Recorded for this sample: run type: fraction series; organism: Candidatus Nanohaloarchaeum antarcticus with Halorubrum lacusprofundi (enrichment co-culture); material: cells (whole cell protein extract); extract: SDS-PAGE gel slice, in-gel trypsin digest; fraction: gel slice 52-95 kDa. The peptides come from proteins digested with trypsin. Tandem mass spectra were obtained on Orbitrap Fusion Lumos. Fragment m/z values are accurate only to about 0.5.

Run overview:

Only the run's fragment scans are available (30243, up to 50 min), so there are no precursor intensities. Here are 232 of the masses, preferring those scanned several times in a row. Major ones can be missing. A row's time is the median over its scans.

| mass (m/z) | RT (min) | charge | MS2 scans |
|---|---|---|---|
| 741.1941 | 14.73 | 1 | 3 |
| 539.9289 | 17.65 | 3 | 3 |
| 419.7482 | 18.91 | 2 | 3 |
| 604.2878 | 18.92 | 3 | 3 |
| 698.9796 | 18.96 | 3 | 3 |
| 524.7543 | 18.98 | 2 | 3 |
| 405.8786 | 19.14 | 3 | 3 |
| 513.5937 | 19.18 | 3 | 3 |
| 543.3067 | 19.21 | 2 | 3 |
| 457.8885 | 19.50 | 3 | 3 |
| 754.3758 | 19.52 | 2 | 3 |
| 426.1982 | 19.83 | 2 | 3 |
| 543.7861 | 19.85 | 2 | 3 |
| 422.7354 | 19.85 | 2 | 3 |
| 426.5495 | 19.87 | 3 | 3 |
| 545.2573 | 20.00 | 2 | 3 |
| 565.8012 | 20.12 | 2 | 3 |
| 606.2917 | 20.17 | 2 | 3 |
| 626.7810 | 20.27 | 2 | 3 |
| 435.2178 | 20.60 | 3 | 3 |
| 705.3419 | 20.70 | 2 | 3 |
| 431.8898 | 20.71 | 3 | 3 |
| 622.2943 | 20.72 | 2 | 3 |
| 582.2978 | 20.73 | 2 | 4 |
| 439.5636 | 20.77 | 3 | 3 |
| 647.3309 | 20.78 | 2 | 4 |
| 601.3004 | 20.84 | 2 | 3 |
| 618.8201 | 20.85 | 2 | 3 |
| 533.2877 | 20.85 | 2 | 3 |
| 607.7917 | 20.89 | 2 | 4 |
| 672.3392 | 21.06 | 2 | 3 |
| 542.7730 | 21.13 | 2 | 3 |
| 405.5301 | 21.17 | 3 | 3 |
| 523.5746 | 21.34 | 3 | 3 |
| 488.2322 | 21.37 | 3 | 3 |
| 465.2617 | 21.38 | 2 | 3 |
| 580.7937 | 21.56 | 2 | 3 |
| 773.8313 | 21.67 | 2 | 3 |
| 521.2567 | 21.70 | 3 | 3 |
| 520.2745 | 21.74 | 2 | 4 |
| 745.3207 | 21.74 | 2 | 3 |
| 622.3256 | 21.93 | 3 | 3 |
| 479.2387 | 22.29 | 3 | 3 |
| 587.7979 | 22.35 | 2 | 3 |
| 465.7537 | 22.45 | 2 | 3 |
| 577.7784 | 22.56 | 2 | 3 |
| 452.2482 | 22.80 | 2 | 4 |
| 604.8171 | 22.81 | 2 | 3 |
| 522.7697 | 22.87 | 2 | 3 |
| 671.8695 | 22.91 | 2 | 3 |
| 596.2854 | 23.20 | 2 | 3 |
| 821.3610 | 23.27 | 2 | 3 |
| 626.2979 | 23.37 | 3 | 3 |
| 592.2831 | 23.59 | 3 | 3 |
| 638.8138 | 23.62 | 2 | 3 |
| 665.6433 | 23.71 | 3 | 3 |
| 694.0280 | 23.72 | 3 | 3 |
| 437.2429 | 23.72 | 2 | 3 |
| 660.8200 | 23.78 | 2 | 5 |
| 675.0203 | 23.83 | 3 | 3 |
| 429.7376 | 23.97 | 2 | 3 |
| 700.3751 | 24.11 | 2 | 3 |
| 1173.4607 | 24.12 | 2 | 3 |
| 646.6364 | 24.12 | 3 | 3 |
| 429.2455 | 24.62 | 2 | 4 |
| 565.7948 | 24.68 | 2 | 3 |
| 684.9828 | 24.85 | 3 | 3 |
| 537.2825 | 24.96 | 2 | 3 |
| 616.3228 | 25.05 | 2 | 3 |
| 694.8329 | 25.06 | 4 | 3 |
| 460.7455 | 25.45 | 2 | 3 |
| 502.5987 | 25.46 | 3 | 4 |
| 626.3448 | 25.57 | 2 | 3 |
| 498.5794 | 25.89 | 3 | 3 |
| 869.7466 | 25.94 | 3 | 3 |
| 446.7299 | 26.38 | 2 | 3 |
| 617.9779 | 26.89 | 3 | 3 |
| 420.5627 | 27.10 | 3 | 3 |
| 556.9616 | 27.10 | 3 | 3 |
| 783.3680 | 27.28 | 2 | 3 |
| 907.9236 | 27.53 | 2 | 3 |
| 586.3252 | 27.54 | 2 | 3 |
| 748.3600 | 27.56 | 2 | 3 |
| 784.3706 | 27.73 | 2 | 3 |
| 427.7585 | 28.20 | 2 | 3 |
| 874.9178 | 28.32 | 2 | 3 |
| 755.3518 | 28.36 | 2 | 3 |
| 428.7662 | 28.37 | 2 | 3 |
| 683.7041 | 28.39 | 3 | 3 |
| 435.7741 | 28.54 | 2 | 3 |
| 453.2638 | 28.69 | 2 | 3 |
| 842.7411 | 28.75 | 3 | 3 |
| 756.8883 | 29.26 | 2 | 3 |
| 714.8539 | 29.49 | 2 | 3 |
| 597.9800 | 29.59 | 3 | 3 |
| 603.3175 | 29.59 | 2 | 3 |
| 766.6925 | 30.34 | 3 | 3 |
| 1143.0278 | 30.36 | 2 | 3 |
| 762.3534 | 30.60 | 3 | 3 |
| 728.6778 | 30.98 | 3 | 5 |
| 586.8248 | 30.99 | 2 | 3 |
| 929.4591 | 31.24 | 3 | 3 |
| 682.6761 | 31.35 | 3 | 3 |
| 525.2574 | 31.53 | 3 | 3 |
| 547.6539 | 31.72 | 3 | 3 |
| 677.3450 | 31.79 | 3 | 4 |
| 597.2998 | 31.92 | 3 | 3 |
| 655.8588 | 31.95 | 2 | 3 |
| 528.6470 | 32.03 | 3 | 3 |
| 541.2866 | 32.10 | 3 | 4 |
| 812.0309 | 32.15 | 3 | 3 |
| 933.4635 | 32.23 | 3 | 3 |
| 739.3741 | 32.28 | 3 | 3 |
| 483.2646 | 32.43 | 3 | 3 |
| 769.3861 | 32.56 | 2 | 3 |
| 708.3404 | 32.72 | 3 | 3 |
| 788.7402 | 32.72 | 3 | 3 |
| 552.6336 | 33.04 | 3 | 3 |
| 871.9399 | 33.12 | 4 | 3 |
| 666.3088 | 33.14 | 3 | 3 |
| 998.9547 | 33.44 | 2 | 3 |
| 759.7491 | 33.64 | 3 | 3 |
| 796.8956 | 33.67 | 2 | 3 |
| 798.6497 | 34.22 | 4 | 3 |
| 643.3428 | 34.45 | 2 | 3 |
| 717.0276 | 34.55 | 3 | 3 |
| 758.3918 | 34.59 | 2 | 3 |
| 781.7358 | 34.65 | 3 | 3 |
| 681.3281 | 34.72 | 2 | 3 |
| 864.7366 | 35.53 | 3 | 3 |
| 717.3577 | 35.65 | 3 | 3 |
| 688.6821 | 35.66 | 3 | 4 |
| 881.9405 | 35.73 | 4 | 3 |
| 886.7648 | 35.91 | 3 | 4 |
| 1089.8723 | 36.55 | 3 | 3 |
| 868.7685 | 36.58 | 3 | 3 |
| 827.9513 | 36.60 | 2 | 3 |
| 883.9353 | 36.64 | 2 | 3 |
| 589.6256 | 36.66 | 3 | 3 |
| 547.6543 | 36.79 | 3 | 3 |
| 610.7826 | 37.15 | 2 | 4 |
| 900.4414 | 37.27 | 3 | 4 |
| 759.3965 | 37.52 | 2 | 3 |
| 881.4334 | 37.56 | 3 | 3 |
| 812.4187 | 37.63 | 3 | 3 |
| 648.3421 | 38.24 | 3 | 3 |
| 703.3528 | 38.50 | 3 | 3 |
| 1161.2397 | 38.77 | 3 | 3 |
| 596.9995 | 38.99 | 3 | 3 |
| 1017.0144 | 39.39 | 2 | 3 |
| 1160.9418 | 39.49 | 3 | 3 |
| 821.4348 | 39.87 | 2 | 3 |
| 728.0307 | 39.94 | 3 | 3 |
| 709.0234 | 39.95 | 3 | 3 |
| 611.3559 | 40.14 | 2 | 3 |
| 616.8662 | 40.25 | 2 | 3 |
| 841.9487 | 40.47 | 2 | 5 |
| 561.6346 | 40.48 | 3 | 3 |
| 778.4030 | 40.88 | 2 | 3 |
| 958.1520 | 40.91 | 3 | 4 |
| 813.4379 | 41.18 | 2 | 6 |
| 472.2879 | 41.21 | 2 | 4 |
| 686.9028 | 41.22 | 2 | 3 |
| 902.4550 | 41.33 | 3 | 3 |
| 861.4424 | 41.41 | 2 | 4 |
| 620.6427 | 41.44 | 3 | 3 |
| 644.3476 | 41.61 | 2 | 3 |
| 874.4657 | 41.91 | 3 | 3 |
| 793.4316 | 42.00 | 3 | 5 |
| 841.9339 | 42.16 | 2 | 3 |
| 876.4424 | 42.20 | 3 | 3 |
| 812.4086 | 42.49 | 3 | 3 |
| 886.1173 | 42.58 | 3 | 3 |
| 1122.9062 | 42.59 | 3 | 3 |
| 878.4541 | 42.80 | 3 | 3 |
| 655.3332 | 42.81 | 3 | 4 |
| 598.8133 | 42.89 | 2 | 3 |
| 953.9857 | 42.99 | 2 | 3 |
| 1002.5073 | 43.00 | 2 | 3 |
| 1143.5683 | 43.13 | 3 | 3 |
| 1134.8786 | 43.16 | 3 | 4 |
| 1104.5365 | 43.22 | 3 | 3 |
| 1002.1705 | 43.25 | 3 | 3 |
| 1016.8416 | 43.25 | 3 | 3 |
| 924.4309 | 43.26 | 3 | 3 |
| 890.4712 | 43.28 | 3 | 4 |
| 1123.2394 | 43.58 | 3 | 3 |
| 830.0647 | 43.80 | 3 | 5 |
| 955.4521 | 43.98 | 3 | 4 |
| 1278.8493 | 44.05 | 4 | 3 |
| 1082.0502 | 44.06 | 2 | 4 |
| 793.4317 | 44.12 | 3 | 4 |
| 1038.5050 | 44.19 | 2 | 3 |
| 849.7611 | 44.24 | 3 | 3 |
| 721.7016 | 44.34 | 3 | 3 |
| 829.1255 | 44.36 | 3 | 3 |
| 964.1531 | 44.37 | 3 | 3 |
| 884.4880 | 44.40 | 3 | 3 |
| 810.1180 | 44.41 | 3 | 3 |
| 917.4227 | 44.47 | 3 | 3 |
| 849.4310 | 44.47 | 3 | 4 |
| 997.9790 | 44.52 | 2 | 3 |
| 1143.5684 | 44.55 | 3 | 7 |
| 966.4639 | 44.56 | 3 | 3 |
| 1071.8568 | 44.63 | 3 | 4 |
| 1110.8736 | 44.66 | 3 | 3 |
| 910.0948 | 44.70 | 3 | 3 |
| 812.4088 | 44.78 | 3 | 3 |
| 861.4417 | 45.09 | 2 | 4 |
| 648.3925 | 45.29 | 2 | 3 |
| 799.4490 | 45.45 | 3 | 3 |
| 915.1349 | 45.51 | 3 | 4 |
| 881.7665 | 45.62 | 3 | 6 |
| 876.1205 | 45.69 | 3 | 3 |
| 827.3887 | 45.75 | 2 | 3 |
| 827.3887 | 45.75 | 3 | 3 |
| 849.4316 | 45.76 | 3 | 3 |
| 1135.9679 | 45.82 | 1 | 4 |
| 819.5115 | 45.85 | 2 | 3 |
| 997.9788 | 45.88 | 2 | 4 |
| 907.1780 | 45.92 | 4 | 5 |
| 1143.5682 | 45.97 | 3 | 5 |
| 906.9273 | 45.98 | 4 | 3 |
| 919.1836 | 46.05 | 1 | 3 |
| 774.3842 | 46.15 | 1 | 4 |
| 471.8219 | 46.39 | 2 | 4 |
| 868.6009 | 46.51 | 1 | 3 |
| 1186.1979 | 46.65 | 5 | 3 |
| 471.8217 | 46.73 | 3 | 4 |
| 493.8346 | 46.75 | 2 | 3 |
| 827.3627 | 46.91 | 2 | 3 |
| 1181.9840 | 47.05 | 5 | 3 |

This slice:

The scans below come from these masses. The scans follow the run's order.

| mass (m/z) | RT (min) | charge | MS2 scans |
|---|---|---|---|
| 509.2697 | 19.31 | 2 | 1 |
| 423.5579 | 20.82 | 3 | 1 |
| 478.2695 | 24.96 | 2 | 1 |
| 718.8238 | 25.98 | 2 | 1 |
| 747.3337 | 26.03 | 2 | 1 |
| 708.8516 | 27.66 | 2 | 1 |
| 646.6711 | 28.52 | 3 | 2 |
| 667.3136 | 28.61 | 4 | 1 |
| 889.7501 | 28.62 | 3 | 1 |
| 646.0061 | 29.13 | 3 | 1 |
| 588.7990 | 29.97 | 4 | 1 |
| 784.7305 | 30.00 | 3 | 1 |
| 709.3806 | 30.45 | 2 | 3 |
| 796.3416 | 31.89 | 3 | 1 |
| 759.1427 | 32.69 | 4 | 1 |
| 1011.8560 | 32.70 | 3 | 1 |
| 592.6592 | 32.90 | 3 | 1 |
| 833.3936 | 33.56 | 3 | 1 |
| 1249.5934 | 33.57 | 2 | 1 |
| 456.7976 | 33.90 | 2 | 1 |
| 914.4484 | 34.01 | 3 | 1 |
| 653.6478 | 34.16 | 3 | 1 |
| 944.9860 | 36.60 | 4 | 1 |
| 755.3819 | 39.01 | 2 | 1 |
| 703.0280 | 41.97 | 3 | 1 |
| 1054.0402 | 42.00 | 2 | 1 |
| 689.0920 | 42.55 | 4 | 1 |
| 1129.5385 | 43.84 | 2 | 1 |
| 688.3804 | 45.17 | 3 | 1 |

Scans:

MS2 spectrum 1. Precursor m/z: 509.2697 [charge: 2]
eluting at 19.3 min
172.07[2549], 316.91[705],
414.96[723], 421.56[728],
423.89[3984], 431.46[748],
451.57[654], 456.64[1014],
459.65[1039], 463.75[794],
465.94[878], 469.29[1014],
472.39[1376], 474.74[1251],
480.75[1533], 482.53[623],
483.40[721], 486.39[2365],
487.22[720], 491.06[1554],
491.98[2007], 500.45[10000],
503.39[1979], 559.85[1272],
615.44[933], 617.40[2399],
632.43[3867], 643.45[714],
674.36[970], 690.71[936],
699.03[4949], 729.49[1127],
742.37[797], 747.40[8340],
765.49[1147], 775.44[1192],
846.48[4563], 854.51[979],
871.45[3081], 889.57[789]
Match: GNVDTRVEK (0.99)
What each peak is: b2 (172.07) | y5^2 (316.91) | y7-18^2 (414.96) | y7^2 (423.89) | b5-18 (469.29) | y8^2 (480.75) | b5 (487.22) | precursor-18^2 (500.45) | y5 (632.43) | b6 (643.45) | y6-18 (729.49) | b7 (742.37) | y6 (747.40) | y7 (846.48) | b8 (871.45)

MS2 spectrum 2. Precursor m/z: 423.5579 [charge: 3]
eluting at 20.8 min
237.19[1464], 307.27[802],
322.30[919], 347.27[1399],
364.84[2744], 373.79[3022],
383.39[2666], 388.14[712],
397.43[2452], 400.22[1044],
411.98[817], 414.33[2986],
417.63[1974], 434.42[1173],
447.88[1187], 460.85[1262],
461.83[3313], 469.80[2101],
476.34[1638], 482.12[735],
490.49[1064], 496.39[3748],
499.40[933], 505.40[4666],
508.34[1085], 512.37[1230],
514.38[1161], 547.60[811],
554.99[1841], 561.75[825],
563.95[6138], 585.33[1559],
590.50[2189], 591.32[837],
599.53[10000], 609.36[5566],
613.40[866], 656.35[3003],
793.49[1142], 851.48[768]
Match: unassigned

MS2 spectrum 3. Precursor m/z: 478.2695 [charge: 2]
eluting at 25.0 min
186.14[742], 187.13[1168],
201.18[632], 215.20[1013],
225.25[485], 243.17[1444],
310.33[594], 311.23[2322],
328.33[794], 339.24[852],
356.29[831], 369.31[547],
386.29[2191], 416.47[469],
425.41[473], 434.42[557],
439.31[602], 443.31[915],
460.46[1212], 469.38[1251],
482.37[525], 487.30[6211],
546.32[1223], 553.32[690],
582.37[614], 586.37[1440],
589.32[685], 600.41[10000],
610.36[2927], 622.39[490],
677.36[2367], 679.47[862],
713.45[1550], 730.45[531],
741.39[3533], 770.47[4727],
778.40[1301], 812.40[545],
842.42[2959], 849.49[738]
Match: ANGLITPNR (0.99)
What each peak is: b2 (186.14) | a3 (215.20) | b3-18 (225.25) | b3 (243.17) | a4 (328.33) | b4-17 (339.24) | b4 (356.29) | y3-17 (369.31) | y3 (386.29) | y4 (487.30) | b6-17 (553.32) | y5-18 (582.37) | y5 (600.41) | y6 (713.45) | y7 (770.47)

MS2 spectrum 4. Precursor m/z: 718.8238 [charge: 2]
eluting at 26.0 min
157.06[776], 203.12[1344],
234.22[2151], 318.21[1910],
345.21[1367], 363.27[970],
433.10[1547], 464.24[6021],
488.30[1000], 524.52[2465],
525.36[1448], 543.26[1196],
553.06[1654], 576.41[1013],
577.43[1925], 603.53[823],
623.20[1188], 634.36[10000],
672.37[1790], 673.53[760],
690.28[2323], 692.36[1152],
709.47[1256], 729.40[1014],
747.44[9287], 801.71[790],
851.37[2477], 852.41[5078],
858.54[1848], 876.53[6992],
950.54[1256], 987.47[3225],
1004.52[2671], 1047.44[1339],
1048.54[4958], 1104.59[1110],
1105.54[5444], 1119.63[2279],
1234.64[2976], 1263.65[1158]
Match: SDDDQELGITESK (0.99)
What each peak is: b2 (203.12) | y2 (234.22) | b3 (318.21) | y3-18 (345.21) | y3 (363.27) | b4 (433.10) | y4 (464.24) | b5-18 (543.26) | y5 (577.43) | y6 (634.36) | b6 (690.28) | y7-18 (729.40) | y7 (747.44) | y8-18 (858.54) | y8 (876.53) | y9 (1004.52) | y10 (1119.63) | y11 (1234.64)

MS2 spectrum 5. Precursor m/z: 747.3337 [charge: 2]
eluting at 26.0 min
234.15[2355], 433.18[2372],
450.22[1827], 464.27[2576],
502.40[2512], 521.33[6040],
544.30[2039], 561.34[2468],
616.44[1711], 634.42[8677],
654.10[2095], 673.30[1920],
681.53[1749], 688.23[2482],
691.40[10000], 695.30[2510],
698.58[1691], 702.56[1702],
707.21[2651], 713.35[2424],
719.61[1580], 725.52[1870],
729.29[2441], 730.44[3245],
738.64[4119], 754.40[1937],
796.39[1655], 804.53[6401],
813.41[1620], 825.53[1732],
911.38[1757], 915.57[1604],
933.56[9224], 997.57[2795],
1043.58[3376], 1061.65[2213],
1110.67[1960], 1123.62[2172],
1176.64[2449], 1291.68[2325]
Relative to scan 4, this peptide measures about 57.02 Da heavier. Shared peaks include that scan's b4 and y2. Moved by the same mass: scan 4's y4 to 521.33, y5 to 634.42, y6 to 691.40, y7 to 804.53, y8 to 933.56.
Match: SDDDQELGITE(cam)SK (0.70) / anything else (0.30)
What each peak is: y2 (234.15) | b4 (433.18) | y4 (521.33) | b5-17 (544.30) | b5 (561.34) | y5-18 (616.44) | y5 (634.42) | b6-17 (673.30) | y6 (691.40) | precursor-18^2 (738.64) | y7 (804.53) | y8-18 (915.57) | y8 (933.56) | y9 (1061.65) | y10 (1176.64) | y11 (1291.68)

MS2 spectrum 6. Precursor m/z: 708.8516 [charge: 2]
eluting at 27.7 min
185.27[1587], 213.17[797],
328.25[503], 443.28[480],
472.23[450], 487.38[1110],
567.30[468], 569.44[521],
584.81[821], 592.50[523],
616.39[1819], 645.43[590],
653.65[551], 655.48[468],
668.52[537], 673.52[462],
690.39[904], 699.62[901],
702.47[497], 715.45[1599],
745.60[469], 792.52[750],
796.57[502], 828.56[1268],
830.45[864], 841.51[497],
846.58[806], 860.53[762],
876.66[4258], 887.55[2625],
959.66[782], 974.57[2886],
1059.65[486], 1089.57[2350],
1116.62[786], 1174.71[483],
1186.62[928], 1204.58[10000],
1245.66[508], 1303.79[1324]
Match: IVDDSGDVEGAIAR (0.99)
What each peak is: a2 (185.27) | b2 (213.17) | b3 (328.25) | b4 (443.28) | y5 (487.38) | b6-18 (569.44) | y6 (616.39) | precursor-18^2 (699.62) | b7 (702.47) | y7 (715.45) | y8 (830.45) | y9 (887.55) | y10 (974.57) | y11 (1089.57) | y12-18 (1186.62) | y12 (1204.58) | y13 (1303.79)

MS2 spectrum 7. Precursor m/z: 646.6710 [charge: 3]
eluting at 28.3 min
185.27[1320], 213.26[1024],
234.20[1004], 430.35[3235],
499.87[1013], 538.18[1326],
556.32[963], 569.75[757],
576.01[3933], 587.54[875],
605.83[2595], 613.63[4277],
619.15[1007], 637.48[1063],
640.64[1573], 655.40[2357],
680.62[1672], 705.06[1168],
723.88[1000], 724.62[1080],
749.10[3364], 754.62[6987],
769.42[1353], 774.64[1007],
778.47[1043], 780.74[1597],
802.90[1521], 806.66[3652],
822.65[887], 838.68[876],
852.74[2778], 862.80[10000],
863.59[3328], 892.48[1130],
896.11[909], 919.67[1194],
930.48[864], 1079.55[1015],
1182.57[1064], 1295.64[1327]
Match: VLLDHADELERTDPVSK picked at isotope +1 (0.99)
What each peak is: a2 (185.27) | b2 (213.26) | y2 (234.20) | y4 (430.35) | y13^3 (499.87) | y14^3 (538.18) | y15-18^3 (569.75) | y15^3 (576.01) | y10^2 (587.54) | y16^3 (613.63) | b11-18^2 (637.48) | precursor-18^3 (640.64) | y12^2 (680.62) | y13^2 (749.10) | b13^2 (754.62) | b14^2 (802.90) | y14^2 (806.66) | b15^2 (852.74) | y15^2 (862.80) | b16^2 (896.11) | y16^2 (919.67)

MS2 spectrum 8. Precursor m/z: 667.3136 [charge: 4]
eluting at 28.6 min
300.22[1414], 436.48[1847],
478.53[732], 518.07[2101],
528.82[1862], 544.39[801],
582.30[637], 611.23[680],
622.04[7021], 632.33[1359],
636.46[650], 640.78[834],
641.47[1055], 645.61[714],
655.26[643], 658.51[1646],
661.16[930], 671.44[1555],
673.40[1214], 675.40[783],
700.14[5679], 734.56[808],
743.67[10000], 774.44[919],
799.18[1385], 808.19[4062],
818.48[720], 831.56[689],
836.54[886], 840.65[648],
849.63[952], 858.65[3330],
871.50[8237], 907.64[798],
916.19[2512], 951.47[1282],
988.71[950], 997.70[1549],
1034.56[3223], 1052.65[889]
Match: TKSNIEYDTESGVWTYGDRTSTR (0.99)
What each peak is: b3-17 (300.22) | y8^2 (478.53) | y9^2 (528.82) | b5 (544.39) | y16^3 (611.23) | y10^2 (622.04) | y11^2 (671.44) | b6 (673.40) | y12^2 (700.14) | y13-18^2 (734.56) | y13^2 (743.67) | y7-18 (774.44) | y14^2 (808.19) | b7-18 (818.48) | b22^3 (831.56) | b7 (836.54) | y15-18^2 (849.63) | y15^2 (858.65) | y16^2 (916.19) | b8 (951.47) | y17-18^2 (988.71) | y17^2 (997.70) | b9-18 (1034.56) | b9 (1052.65)

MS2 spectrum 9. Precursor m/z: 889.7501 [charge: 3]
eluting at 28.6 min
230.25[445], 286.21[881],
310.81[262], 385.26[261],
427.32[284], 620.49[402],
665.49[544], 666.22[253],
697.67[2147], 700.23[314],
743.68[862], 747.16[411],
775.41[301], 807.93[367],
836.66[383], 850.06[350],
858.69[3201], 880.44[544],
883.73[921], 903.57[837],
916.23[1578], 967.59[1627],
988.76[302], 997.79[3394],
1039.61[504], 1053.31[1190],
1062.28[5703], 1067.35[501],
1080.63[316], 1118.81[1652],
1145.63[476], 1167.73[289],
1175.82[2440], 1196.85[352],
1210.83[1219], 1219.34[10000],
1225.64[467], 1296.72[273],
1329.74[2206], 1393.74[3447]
Match: TKSNIEYDTESGVWTYGDRTSTR picked at isotope +1 (0.99)
What each peak is: b2 (230.25) | y5^2 (310.81) | y5 (620.49) | y17^3 (665.49) | y12^2 (700.23) | y13^2 (743.68) | y7-17 (775.41) | y14^2 (807.93) | b7 (836.66) | y15^2 (858.69) | precursor-18^3 (883.73) | y16^2 (916.23) | y17^2 (997.79) | y9-17 (1039.61) | y18-18^2 or y18-17^2 (1053.31) | y18^2 (1062.28) | y19^2 (1118.81) | y20^2 (1175.82) | y21^2 (1219.34) | y10-17 (1225.64)

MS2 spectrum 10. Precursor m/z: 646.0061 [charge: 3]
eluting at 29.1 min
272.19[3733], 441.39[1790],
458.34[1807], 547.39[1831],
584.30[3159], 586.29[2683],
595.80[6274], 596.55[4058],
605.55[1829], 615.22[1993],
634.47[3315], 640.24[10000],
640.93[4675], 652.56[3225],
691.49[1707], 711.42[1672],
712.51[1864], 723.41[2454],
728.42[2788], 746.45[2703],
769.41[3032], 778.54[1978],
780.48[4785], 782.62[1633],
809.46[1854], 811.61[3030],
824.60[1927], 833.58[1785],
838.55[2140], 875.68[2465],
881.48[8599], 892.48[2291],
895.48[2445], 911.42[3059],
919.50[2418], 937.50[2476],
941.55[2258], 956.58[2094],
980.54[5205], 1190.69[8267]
Match: EGKGNFLPIVTGHQGEPR (0.99)
What each peak is: y2 (272.19) | y8^2 (441.39) | y4 (458.34) | y10^2 (547.39) | y16^3 (584.30) | y5 (586.29) | y11^2 (595.80) | precursor-18^3 (640.24) | y12^2 (652.56) | y6 (723.41) | b7-18 (728.42) | b7 (746.45) | y7 (780.48) | y15^2 (811.61) | y16^2 (875.68) | y8 (881.48) | b9 (956.58) | y9 (980.54) | y11 (1190.69)

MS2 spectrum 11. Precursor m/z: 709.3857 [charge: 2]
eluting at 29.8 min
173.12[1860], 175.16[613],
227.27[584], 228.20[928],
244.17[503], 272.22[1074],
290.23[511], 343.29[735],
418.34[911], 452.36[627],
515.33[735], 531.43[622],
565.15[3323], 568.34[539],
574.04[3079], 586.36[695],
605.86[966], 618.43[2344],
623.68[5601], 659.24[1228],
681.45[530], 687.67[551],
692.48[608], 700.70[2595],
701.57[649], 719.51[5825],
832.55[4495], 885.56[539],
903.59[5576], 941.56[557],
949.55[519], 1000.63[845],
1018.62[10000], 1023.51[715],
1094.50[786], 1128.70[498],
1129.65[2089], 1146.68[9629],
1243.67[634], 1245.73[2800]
Match: TAVQDALTSIKDR (0.99)
What each peak is: b2 (173.12) | y1 (175.16) | a3 (244.17) | b3 (272.22) | y2 (290.23) | y3 (418.34) | y8^2 (452.36) | b5 (515.33) | y4 (531.43) | b11^2 or y10-18^2 (565.15) | b6-18 (568.34) | y10^2 (574.04) | b6 (586.36) | y5 (618.43) | y11^2 (623.68) | y12^2 (659.24) | b7-18 (681.45) | precursor-18^2 (700.70) | y6 (719.51) | y7 (832.55) | y8-18 (885.56) | y8 (903.59) | b10 (1000.63) | y9 (1018.62) | y10-17 (1129.65) | y10 (1146.68) | b12 (1243.67) | y11 (1245.73)

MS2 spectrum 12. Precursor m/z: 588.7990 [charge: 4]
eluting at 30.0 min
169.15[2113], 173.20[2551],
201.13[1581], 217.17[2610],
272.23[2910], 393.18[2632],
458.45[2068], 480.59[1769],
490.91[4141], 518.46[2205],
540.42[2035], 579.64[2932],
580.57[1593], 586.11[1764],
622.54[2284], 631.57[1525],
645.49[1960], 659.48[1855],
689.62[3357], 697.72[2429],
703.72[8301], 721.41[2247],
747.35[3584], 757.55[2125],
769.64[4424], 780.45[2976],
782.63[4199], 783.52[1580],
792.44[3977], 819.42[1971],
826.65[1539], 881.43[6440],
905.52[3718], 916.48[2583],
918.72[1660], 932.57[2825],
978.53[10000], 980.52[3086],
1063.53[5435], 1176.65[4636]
Match: IMNEGKENFLPVVTGHQGEPR (0.99)
What each peak is: y3^2 (201.13) | a2 (217.17) | y2 (272.23) | y9^2 (490.91) | y10^2 (540.42) | y17^3 (622.54) | y12^2 (645.49) | y19^3 (703.72) | y20^3 (747.35) | y7 (780.45) | y8 (881.43) | b8 (916.48) | y9 (980.52) | b9 (1063.53) | y11 or b10 (1176.65)

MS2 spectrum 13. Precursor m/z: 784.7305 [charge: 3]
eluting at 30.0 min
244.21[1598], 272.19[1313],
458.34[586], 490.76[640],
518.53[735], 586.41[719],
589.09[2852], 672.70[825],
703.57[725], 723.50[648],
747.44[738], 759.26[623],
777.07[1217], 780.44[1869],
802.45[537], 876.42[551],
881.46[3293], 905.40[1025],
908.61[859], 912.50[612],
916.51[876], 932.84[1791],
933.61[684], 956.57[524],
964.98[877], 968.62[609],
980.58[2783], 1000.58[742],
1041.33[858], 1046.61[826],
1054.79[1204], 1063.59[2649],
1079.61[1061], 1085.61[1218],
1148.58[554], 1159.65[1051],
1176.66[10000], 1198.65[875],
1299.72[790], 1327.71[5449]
The same neutral mass as scan 12, in a different charge state and at about the same time. Recurring here: that scan's b8, b9, y2, y7, y8, y9, y9^2 and y19^3.
Match: IMNEGKENFLPVVTGHQGEPR (0.99)
What each peak is: y2 (272.19) | y4 (458.34) | y9^2 (490.76) | y5 (586.41) | y11^2 or b10^2 (589.09) | y19^3 (703.57) | y6 (723.50) | y7 (780.44) | b7 (802.45) | y8 (881.46) | b8 (916.51) | y17^2 (932.84) | y9 (980.58) | b19^2 (1041.33) | y19^2 (1054.79) | b9 (1063.59) | y10 (1079.61) | y11-17 or b10-17 (1159.65) | y11 or b10 (1176.66)

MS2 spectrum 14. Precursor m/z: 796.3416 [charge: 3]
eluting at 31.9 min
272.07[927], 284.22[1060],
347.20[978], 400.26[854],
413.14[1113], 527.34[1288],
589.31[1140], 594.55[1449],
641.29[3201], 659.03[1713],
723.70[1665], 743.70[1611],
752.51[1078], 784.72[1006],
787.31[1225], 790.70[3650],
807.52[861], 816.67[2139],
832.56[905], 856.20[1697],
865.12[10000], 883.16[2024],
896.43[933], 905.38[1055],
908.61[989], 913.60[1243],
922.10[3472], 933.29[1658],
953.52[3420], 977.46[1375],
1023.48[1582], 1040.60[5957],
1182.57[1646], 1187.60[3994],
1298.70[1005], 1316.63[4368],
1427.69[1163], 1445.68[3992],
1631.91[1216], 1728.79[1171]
Match: QC(cam)QQNPWEEFSSNYNKGDR (0.99)
What each peak is: b2-17 (272.07) | y3 (347.20) | b3-17 (400.26) | b4-18 (527.34) | y5 (589.31) | y10^2 (594.55) | b5-18 (641.29) | y11^2 (659.03) | y12^2 (723.70) | y6 (752.51) | precursor-18^3 (790.70) | y13-18^2 (807.52) | y13^2 (816.67) | y14^2 (865.12) | y15^2 (922.10) | y8 (953.52) | y9-17 (1023.48) | y9 (1040.60) | b9-18 (1182.57) | y10 (1187.60) | y11 (1316.63) | y12-18 (1427.69) | y12 (1445.68) | y14 (1728.79)

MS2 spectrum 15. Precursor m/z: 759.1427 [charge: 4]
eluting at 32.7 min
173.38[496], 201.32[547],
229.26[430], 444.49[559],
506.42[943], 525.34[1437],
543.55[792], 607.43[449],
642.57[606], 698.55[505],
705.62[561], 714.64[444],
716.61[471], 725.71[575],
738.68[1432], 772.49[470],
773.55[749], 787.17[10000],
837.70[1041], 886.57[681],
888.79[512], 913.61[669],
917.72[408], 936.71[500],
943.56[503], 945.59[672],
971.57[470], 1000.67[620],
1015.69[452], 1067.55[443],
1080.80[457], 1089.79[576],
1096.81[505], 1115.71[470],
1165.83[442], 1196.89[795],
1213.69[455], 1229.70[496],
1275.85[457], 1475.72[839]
Match: TVAVLGYGSQGHAHAQNLNDSGVDVVVGLR (0.90)
What each peak is: b2 (201.32) | y4 (444.49) | y5-18 (525.34) | y5 (543.55) | y6 (642.57) | b15-18^2 (716.61) | b15^2 (725.71) | b17-18^2 (837.70) | y9 (913.61) | y10 (1000.67) | b11-18 (1015.69) | b22-18^2 (1080.80) | b22^2 (1089.79) | y11 (1115.71) | y23^2 (1165.83) | b24^2 (1196.89) | y12 (1229.70) | y25^2 (1275.85)

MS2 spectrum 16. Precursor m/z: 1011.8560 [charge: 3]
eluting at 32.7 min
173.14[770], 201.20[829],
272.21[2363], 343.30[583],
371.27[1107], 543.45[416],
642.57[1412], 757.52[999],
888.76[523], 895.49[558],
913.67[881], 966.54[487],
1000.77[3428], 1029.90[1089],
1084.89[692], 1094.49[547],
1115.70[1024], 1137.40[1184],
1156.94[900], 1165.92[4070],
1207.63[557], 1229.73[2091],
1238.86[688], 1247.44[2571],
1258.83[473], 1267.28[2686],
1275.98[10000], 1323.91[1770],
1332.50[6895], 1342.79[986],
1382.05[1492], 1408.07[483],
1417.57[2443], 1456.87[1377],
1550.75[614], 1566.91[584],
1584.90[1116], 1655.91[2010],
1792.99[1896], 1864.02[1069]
Same neutral mass as scan 15, in a different charge state and at about the same time. Shared peaks include scan 15's y5, y6, y9, y10, y11, y12, y23^2 and y25^2.
Match: TVAVLGYGSQGHAHAQNLNDSGVDVVVGLR (0.99)
What each peak is: b2 (201.20) | b3 (272.21) | a4 (343.30) | b4 (371.27) | y5 (543.45) | y6 (642.57) | y7 (757.52) | y9-18 (895.49) | y9 (913.67) | y10 (1000.77) | y20^2 (1029.90) | y11 (1115.70) | y22^2 (1137.40) | y23-18^2 or y23-17^2 (1156.94) | y23^2 (1165.92) | y12 (1229.73) | y24^2 (1247.44) | y25^2 (1275.98) | y26^2 (1332.50) | y13 (1342.79) | y27^2 (1382.05) | y28^2 (1417.57) | y14 (1456.87) | y15-18 (1566.91) | y15 (1584.90) | y16 (1655.91) | y17 (1792.99) | y18 (1864.02)

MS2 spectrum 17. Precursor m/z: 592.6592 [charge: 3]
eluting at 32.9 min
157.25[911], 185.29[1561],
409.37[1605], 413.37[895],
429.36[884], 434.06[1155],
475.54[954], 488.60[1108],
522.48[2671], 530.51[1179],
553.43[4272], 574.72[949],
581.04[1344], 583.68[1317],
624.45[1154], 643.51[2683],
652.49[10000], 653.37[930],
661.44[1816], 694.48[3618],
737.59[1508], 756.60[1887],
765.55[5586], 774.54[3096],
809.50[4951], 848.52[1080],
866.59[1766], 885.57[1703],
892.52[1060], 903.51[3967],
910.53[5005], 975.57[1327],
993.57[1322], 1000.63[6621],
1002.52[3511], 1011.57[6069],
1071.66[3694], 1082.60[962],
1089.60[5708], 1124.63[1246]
Match: DRPAIVITTDTALYAR (0.99)
What each peak is: y1-18 (157.25) | b3^2 (185.29) | y3 (409.37) | b8^2 (434.06) | b9-18^2 (475.54) | y4 (522.48) | b5 (553.43) | a6 (624.45) | b6 (652.49) | b6 isotope (653.37) | y6 (694.48) | a7 (737.59) | b7 (765.55) | y7 (809.50) | b8 (866.59) | y8-18 (892.52) | y8 (910.53) | y9-18 (993.57) | y9 (1011.57) | b10 (1082.60) | y10 (1124.63)

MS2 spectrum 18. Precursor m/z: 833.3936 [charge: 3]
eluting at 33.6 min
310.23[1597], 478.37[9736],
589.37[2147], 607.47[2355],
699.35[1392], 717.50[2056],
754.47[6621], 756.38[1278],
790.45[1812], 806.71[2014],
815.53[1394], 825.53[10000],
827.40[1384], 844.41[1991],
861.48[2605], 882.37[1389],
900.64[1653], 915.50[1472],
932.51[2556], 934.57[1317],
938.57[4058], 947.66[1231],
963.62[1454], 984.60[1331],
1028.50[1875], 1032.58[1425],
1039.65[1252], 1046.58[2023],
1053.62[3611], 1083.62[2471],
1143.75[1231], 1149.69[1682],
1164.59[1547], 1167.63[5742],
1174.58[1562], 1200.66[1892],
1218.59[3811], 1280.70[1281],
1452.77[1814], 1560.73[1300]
Match: VSVTGSADGSGQGDINDLAFEPAYK (0.99)
What each peak is: y2 (310.23) | y4 (478.37) | y5-18 (589.37) | y5 (607.47) | b8-18 (699.35) | b8 (717.50) | y6 (754.47) | b9-18 (756.38) | y7 (825.53) | b10 (861.48) | y8 (938.57) | y19^2 (984.60) | b12 (1046.58) | y9 (1053.62) | y10-18 (1149.69) | y10 (1167.63) | b14 (1218.59) | y11 (1280.70) | y13 (1452.77) | b17 (1560.73)

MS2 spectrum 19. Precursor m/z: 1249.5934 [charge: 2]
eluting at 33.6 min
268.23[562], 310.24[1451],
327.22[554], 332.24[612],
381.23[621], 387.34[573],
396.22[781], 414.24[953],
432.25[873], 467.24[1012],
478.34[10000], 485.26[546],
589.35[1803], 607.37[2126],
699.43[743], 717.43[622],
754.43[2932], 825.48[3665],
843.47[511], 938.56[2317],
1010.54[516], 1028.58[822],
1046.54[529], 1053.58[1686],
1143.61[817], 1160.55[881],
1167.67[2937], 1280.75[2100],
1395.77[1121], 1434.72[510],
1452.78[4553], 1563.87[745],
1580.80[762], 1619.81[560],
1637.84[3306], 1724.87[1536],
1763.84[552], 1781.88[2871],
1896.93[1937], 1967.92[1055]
Same neutral mass as scan 18, in a different charge state and at about the same time. The peaks in common include that scan's y5, y6, y7, y8, y9, y10, y11 and y13.
Match: VSVTGSADGSGQGDINDLAFEPAYK (0.99)
What each peak is: b3-18 (268.23) | y2 (310.24) | y3 (381.23) | b4 (387.34) | y4 (478.34) | y5-18 (589.35) | y5 (607.37) | b8-18 (699.43) | b8 (717.43) | y6 (754.43) | y7 (825.48) | b10-18 (843.47) | y8 (938.56) | b12 (1046.54) | y9 (1053.58) | y10 (1167.67) | y11 (1280.75) | y12 (1395.77) | y13-18 (1434.72) | y13 (1452.78) | y14-17 (1563.87) | y14 (1580.80) | y15-18 (1619.81) | y15 (1637.84) | y16 (1724.87) | y17-18 (1763.84) | y17 (1781.88) | y18 (1896.93) | y19 (1967.92)

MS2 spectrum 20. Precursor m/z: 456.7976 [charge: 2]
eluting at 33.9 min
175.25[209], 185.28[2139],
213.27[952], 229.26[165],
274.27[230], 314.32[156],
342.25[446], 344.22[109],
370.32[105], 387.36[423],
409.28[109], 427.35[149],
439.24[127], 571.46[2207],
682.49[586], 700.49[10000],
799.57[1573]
Match: LVELALVR (0.99)
What each peak is: y1 (175.25) | a2 (185.28) | b2 (213.27) | y2 (274.27) | a3 (314.32) | b3 (342.25) | y3-17 (370.32) | y3 (387.36) | y5 (571.46) | y6-18 (682.49) | y6 (700.49) | y7 (799.57)

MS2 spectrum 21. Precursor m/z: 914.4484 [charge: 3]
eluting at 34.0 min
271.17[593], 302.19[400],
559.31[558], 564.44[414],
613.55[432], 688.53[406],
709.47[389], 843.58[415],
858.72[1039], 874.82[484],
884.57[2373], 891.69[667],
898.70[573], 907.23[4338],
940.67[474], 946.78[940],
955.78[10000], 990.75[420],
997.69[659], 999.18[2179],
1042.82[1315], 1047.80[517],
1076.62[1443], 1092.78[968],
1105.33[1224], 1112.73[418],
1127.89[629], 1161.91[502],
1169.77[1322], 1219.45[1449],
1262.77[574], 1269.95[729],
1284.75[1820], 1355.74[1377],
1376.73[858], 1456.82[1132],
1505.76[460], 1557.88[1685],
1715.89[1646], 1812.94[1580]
Match: TAEWAVSSPPPLENWPNRPSYASGK (0.99)
What each peak is: b3 (302.19) | b5 (559.31) | y7 (709.47) | y15^2 (858.72) | y16^2 (907.23) | y17-18^2 (946.78) | y17^2 (955.78) | y18^2 (999.18) | y19^2 (1042.82) | y10 (1076.62) | y21^2 (1127.89) | y11 (1262.77) | b23^2 (1269.95) | y12 (1376.73) | y13 (1505.76) | y15 (1715.89) | y16 (1812.94)

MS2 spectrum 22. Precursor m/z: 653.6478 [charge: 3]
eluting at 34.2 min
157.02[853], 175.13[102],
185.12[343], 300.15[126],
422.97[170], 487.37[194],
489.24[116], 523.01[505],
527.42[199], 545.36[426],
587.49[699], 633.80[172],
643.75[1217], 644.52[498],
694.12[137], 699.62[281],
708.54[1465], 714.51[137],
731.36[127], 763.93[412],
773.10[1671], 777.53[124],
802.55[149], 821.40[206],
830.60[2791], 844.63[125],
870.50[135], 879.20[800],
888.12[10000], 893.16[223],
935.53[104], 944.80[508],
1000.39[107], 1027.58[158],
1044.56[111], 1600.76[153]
Match: ALDDEELEAELADVRDR (0.99)
What each peak is: y1-18 or a2 (157.02) | y1 (175.13) | b2 (185.12) | b3 (300.15) | y9^2 (523.01) | y4 (545.36) | y10^2 (587.49) | y11^2 (643.75) | y12^2 (708.54) | y13-18^2 (763.93) | y13^2 (773.10) | y14-18^2 (821.40) | y14^2 (830.60) | y15-18^2 (879.20) | y15^2 (888.12) | b16^2 (893.16) | y16^2 (944.80) | y9 (1044.56)

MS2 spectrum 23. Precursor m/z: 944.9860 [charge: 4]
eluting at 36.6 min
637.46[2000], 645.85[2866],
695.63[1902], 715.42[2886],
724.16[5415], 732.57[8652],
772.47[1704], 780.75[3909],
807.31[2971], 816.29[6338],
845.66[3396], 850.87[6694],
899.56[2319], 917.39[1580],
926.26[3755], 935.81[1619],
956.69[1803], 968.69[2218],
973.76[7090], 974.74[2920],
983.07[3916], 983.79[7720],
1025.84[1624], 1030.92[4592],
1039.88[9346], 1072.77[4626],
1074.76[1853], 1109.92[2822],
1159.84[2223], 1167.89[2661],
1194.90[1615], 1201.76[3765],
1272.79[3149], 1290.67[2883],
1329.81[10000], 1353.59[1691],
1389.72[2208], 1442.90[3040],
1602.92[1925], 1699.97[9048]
Match: QINYYRDHAEVGLAYGNLPC(cam)IGAEVQLPFGGVKK (0.99)
What each peak is: b10^2 (645.85) | b11^2 (695.63) | b12^2 (724.16) | y7 (732.57) | b13^2 (780.75) | b14^2 (816.29) | y8 (845.66) | b16^2 (926.26) | b25^3 (935.81) | y9-17 (956.69) | y9 (973.76) | y9 isotope (974.74) | b17^2 (983.07) | b18^2 (1039.88) | y10 (1072.77) | y21^2 (1109.92) | y23^2 (1194.90) | y11 (1201.76) | y12 (1272.79) | b10 (1290.67) | y13 (1329.81) | b24^2 (1353.59) | b11 (1389.72) | y14 (1442.90) | y15 (1602.92) | y16 (1699.97)

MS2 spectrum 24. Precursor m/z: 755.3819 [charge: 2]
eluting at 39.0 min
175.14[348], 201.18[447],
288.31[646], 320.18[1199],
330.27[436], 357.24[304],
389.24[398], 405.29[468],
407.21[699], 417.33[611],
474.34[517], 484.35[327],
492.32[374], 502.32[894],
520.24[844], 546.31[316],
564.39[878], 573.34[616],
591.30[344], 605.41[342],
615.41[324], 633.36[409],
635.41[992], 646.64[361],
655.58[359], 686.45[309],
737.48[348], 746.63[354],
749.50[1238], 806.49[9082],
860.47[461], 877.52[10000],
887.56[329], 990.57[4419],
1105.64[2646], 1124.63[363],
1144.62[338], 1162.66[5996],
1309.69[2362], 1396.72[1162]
Match: LSFGDLAGNAFEIR (0.90)
What each peak is: y1 (175.14) | b2 (201.18) | y2 (288.31) | a3 (320.18) | b3-18 (330.27) | b4 (405.29) | y3 (417.33) | a5 (492.32) | b5-18 (502.32) | b5 (520.24) | y4-18 (546.31) | y4 (564.39) | a6 (605.41) | b6-18 (615.41) | b6 (633.36) | y5 (635.41) | y12^2 (655.58) | b7-18 (686.45) | precursor-18^2 (746.63) | y6 (749.50) | y7 (806.49) | y8-17 (860.47) | y8 (877.52) | y9 (990.57) | y10 (1105.64) | y11-18 (1144.62) | y11 (1162.66) | y12 (1309.69) | y13 (1396.72)

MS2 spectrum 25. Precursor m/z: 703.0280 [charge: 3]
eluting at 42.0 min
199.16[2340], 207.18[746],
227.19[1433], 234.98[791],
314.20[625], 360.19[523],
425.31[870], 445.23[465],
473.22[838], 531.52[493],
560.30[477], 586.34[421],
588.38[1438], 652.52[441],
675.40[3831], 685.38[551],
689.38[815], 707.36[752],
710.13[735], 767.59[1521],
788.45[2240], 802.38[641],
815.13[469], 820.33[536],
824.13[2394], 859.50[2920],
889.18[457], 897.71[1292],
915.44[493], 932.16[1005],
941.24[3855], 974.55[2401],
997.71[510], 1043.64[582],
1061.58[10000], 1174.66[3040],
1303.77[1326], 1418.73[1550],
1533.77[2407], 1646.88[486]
Match: LLSFLDDEISDALSYHLR (0.99)
What each peak is: a2 (199.16) | b2 (227.19) | b3 (314.20) | y3 (425.31) | y9^2 (531.52) | y4 (588.38) | y11^2 (652.52) | y5 (675.40) | b6 (689.38) | y12^2 (710.13) | y13^2 (767.59) | y6 (788.45) | y14-18^2 (815.13) | y14^2 (824.13) | y7 (859.50) | y15^2 (897.71) | b8-18 (915.44) | y16-18^2 (932.16) | y16^2 (941.24) | y8 (974.55) | y17^2 (997.71) | y9-18 (1043.64) | y9 (1061.58) | y10 (1174.66) | y11 (1303.77) | y12 (1418.73) | y13 (1533.77) | y14 (1646.88)

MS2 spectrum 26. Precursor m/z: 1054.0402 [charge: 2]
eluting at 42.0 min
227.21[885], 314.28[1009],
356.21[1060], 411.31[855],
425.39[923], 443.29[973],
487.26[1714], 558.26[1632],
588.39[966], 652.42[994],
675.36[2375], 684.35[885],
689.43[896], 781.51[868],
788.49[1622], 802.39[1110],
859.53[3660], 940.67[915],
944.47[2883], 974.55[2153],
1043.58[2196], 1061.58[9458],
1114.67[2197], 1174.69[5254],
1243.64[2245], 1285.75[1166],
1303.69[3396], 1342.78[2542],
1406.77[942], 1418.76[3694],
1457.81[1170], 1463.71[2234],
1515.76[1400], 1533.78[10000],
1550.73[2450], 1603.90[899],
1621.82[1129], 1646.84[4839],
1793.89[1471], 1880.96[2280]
The same neutral mass as scan 25, at another charge and at about the same time. The peaks in common include scan 25's y8, y9, y10, y11, y11^2, y12, y13 and y14.
Match: LLSFLDDEISDALSYHLR (0.99)
What each peak is: b2 (227.21) | b3 (314.28) | y3 (425.39) | b4-18 (443.29) | y4 (588.39) | y11^2 (652.42) | y5 (675.36) | b6 (689.43) | y6 (788.49) | y7 (859.53) | y8 (974.55) | y9-18 (1043.58) | y9 (1061.58) | y10 (1174.69) | y11-18 (1285.75) | y11 (1303.69) | y12 (1418.76) | y13-18 (1515.76) | y13 (1533.78) | y14 (1646.84) | y15 (1793.89) | y16 (1880.96)

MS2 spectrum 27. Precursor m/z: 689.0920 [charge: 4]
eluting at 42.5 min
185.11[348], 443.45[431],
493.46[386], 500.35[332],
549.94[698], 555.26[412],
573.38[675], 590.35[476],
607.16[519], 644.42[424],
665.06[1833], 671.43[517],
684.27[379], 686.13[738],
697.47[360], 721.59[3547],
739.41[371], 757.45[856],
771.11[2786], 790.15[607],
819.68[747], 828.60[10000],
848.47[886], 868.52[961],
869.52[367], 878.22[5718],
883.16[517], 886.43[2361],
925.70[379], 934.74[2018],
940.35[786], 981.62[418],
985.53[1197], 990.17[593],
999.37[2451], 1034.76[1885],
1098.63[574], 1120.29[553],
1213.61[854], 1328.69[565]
Match: LADSEGLAELVDVLDDLHEETGEKR (0.99)
What each peak is: b2 (185.11) | y8^2 (493.46) | b10^2 (500.35) | b6-18 (555.26) | y5 (590.35) | y11^2 (665.06) | y12^2 (721.59) | b8-18 (739.41) | b8 (757.45) | y13^2 or b15^2 (771.11) | y14^2 or b16^2 (828.60) | y7 (848.47) | b9-18 (868.52) | b9-18 isotope (869.52) | y15^2 (878.22) | b9 (886.43) | y16-18^2 (925.70) | y16^2 (934.74) | b10-18 (981.62) | y8 (985.53) | y17-18^2 (990.17) | y17^2 (999.37) | y18^2 (1034.76) | y10 or b12 (1213.61) | y11 (1328.69)

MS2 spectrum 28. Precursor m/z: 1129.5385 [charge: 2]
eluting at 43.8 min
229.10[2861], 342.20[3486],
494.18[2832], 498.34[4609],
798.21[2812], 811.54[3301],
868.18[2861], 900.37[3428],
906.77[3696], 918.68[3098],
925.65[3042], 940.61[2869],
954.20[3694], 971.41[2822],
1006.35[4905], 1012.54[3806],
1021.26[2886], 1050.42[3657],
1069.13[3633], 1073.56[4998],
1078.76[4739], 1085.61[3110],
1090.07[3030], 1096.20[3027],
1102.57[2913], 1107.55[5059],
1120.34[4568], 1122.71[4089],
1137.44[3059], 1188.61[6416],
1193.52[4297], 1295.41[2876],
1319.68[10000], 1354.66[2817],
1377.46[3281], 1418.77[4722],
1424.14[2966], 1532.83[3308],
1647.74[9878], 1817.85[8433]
Match: IDLVGINDVMDFDDMAYLAK (0.99)
What each peak is: b2 (229.10) | b3 (342.20) | y4 (494.18) | b5 (498.34) | y7 (811.54) | y9 (1073.56) | precursor-18^2 (1120.34) | y10 (1188.61) | y11 (1319.68) | y12 (1418.77) | y14 (1647.74) | y16 (1817.85)

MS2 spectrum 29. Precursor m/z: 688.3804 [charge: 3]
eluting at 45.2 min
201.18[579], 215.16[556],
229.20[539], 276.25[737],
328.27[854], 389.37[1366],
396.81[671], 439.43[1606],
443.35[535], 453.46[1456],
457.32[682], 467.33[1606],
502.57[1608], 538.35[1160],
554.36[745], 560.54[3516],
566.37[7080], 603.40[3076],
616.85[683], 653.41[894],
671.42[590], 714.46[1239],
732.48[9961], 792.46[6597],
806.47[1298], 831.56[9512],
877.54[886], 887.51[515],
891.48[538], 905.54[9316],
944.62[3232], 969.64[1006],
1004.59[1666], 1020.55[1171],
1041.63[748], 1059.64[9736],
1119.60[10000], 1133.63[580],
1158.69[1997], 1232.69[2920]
Match: VTEHVPEIVDLVETLIEK (0.99)
What each peak is: b2 (201.18) | y2 (276.25) | y3 (389.37) | b7^2 (396.81) | b8^2 (453.46) | b4 (467.33) | y4 or b9^2 (502.57) | a5 (538.35) | b10^2 (560.54) | b5 (566.37) | y5 (603.40) | b11^2 (616.85) | y6-18 (714.46) | y6 (732.48) | b7 (792.46) | y7 (831.56) | a8 (877.54) | b8-18 (887.51) | b8 (905.54) | y8 (944.62) | b9 (1004.59) | y9-18 (1041.63) | y9 (1059.64) | b10 (1119.60) | y10 (1158.69) | b11 (1232.69)

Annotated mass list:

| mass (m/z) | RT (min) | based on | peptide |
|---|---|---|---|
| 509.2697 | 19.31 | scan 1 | GNVDTRVEK |
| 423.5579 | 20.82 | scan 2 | unknown |
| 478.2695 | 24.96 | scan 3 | ANGLITPNR |
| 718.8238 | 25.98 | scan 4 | SDDDQELGITESK |
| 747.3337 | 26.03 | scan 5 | SDDDQELGITE(cam)SK (uncertain) |
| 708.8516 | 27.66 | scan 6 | IVDDSGDVEGAIAR |
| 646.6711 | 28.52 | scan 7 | VLLDHADELERTDPVSK picked at isotope +1 |
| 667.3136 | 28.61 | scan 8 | TKSNIEYDTESGVWTYGDRTSTR |
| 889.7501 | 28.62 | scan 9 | TKSNIEYDTESGVWTYGDRTSTR picked at isotope +1 |
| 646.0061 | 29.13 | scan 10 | EGKGNFLPIVTGHQGEPR |
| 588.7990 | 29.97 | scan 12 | IMNEGKENFLPVVTGHQGEPR |
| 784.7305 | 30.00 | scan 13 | IMNEGKENFLPVVTGHQGEPR |
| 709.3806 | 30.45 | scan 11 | TAVQDALTSIKDR |
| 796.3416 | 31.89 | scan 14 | QC(cam)QQNPWEEFSSNYNKGDR |
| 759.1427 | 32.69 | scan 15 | TVAVLGYGSQGHAHAQNLNDSGVDVVVGLR |
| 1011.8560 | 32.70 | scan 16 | TVAVLGYGSQGHAHAQNLNDSGVDVVVGLR |
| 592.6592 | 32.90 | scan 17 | DRPAIVITTDTALYAR |
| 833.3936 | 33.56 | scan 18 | VSVTGSADGSGQGDINDLAFEPAYK |
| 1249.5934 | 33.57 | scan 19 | VSVTGSADGSGQGDINDLAFEPAYK |
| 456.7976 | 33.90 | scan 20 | LVELALVR |
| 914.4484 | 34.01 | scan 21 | TAEWAVSSPPPLENWPNRPSYASGK |
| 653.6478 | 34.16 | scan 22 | ALDDEELEAELADVRDR |
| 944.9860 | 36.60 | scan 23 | QINYYRDHAEVGLAYGNLPC(cam)IGAEVQLPFGGVKK |
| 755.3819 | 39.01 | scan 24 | LSFGDLAGNAFEIR |
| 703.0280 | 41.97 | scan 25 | LLSFLDDEISDALSYHLR |
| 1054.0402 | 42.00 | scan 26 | LLSFLDDEISDALSYHLR |
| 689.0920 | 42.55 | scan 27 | LADSEGLAELVDVLDDLHEETGEKR |
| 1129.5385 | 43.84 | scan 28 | IDLVGINDVMDFDDMAYLAK |
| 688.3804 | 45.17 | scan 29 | VTEHVPEIVDLVETLIEK |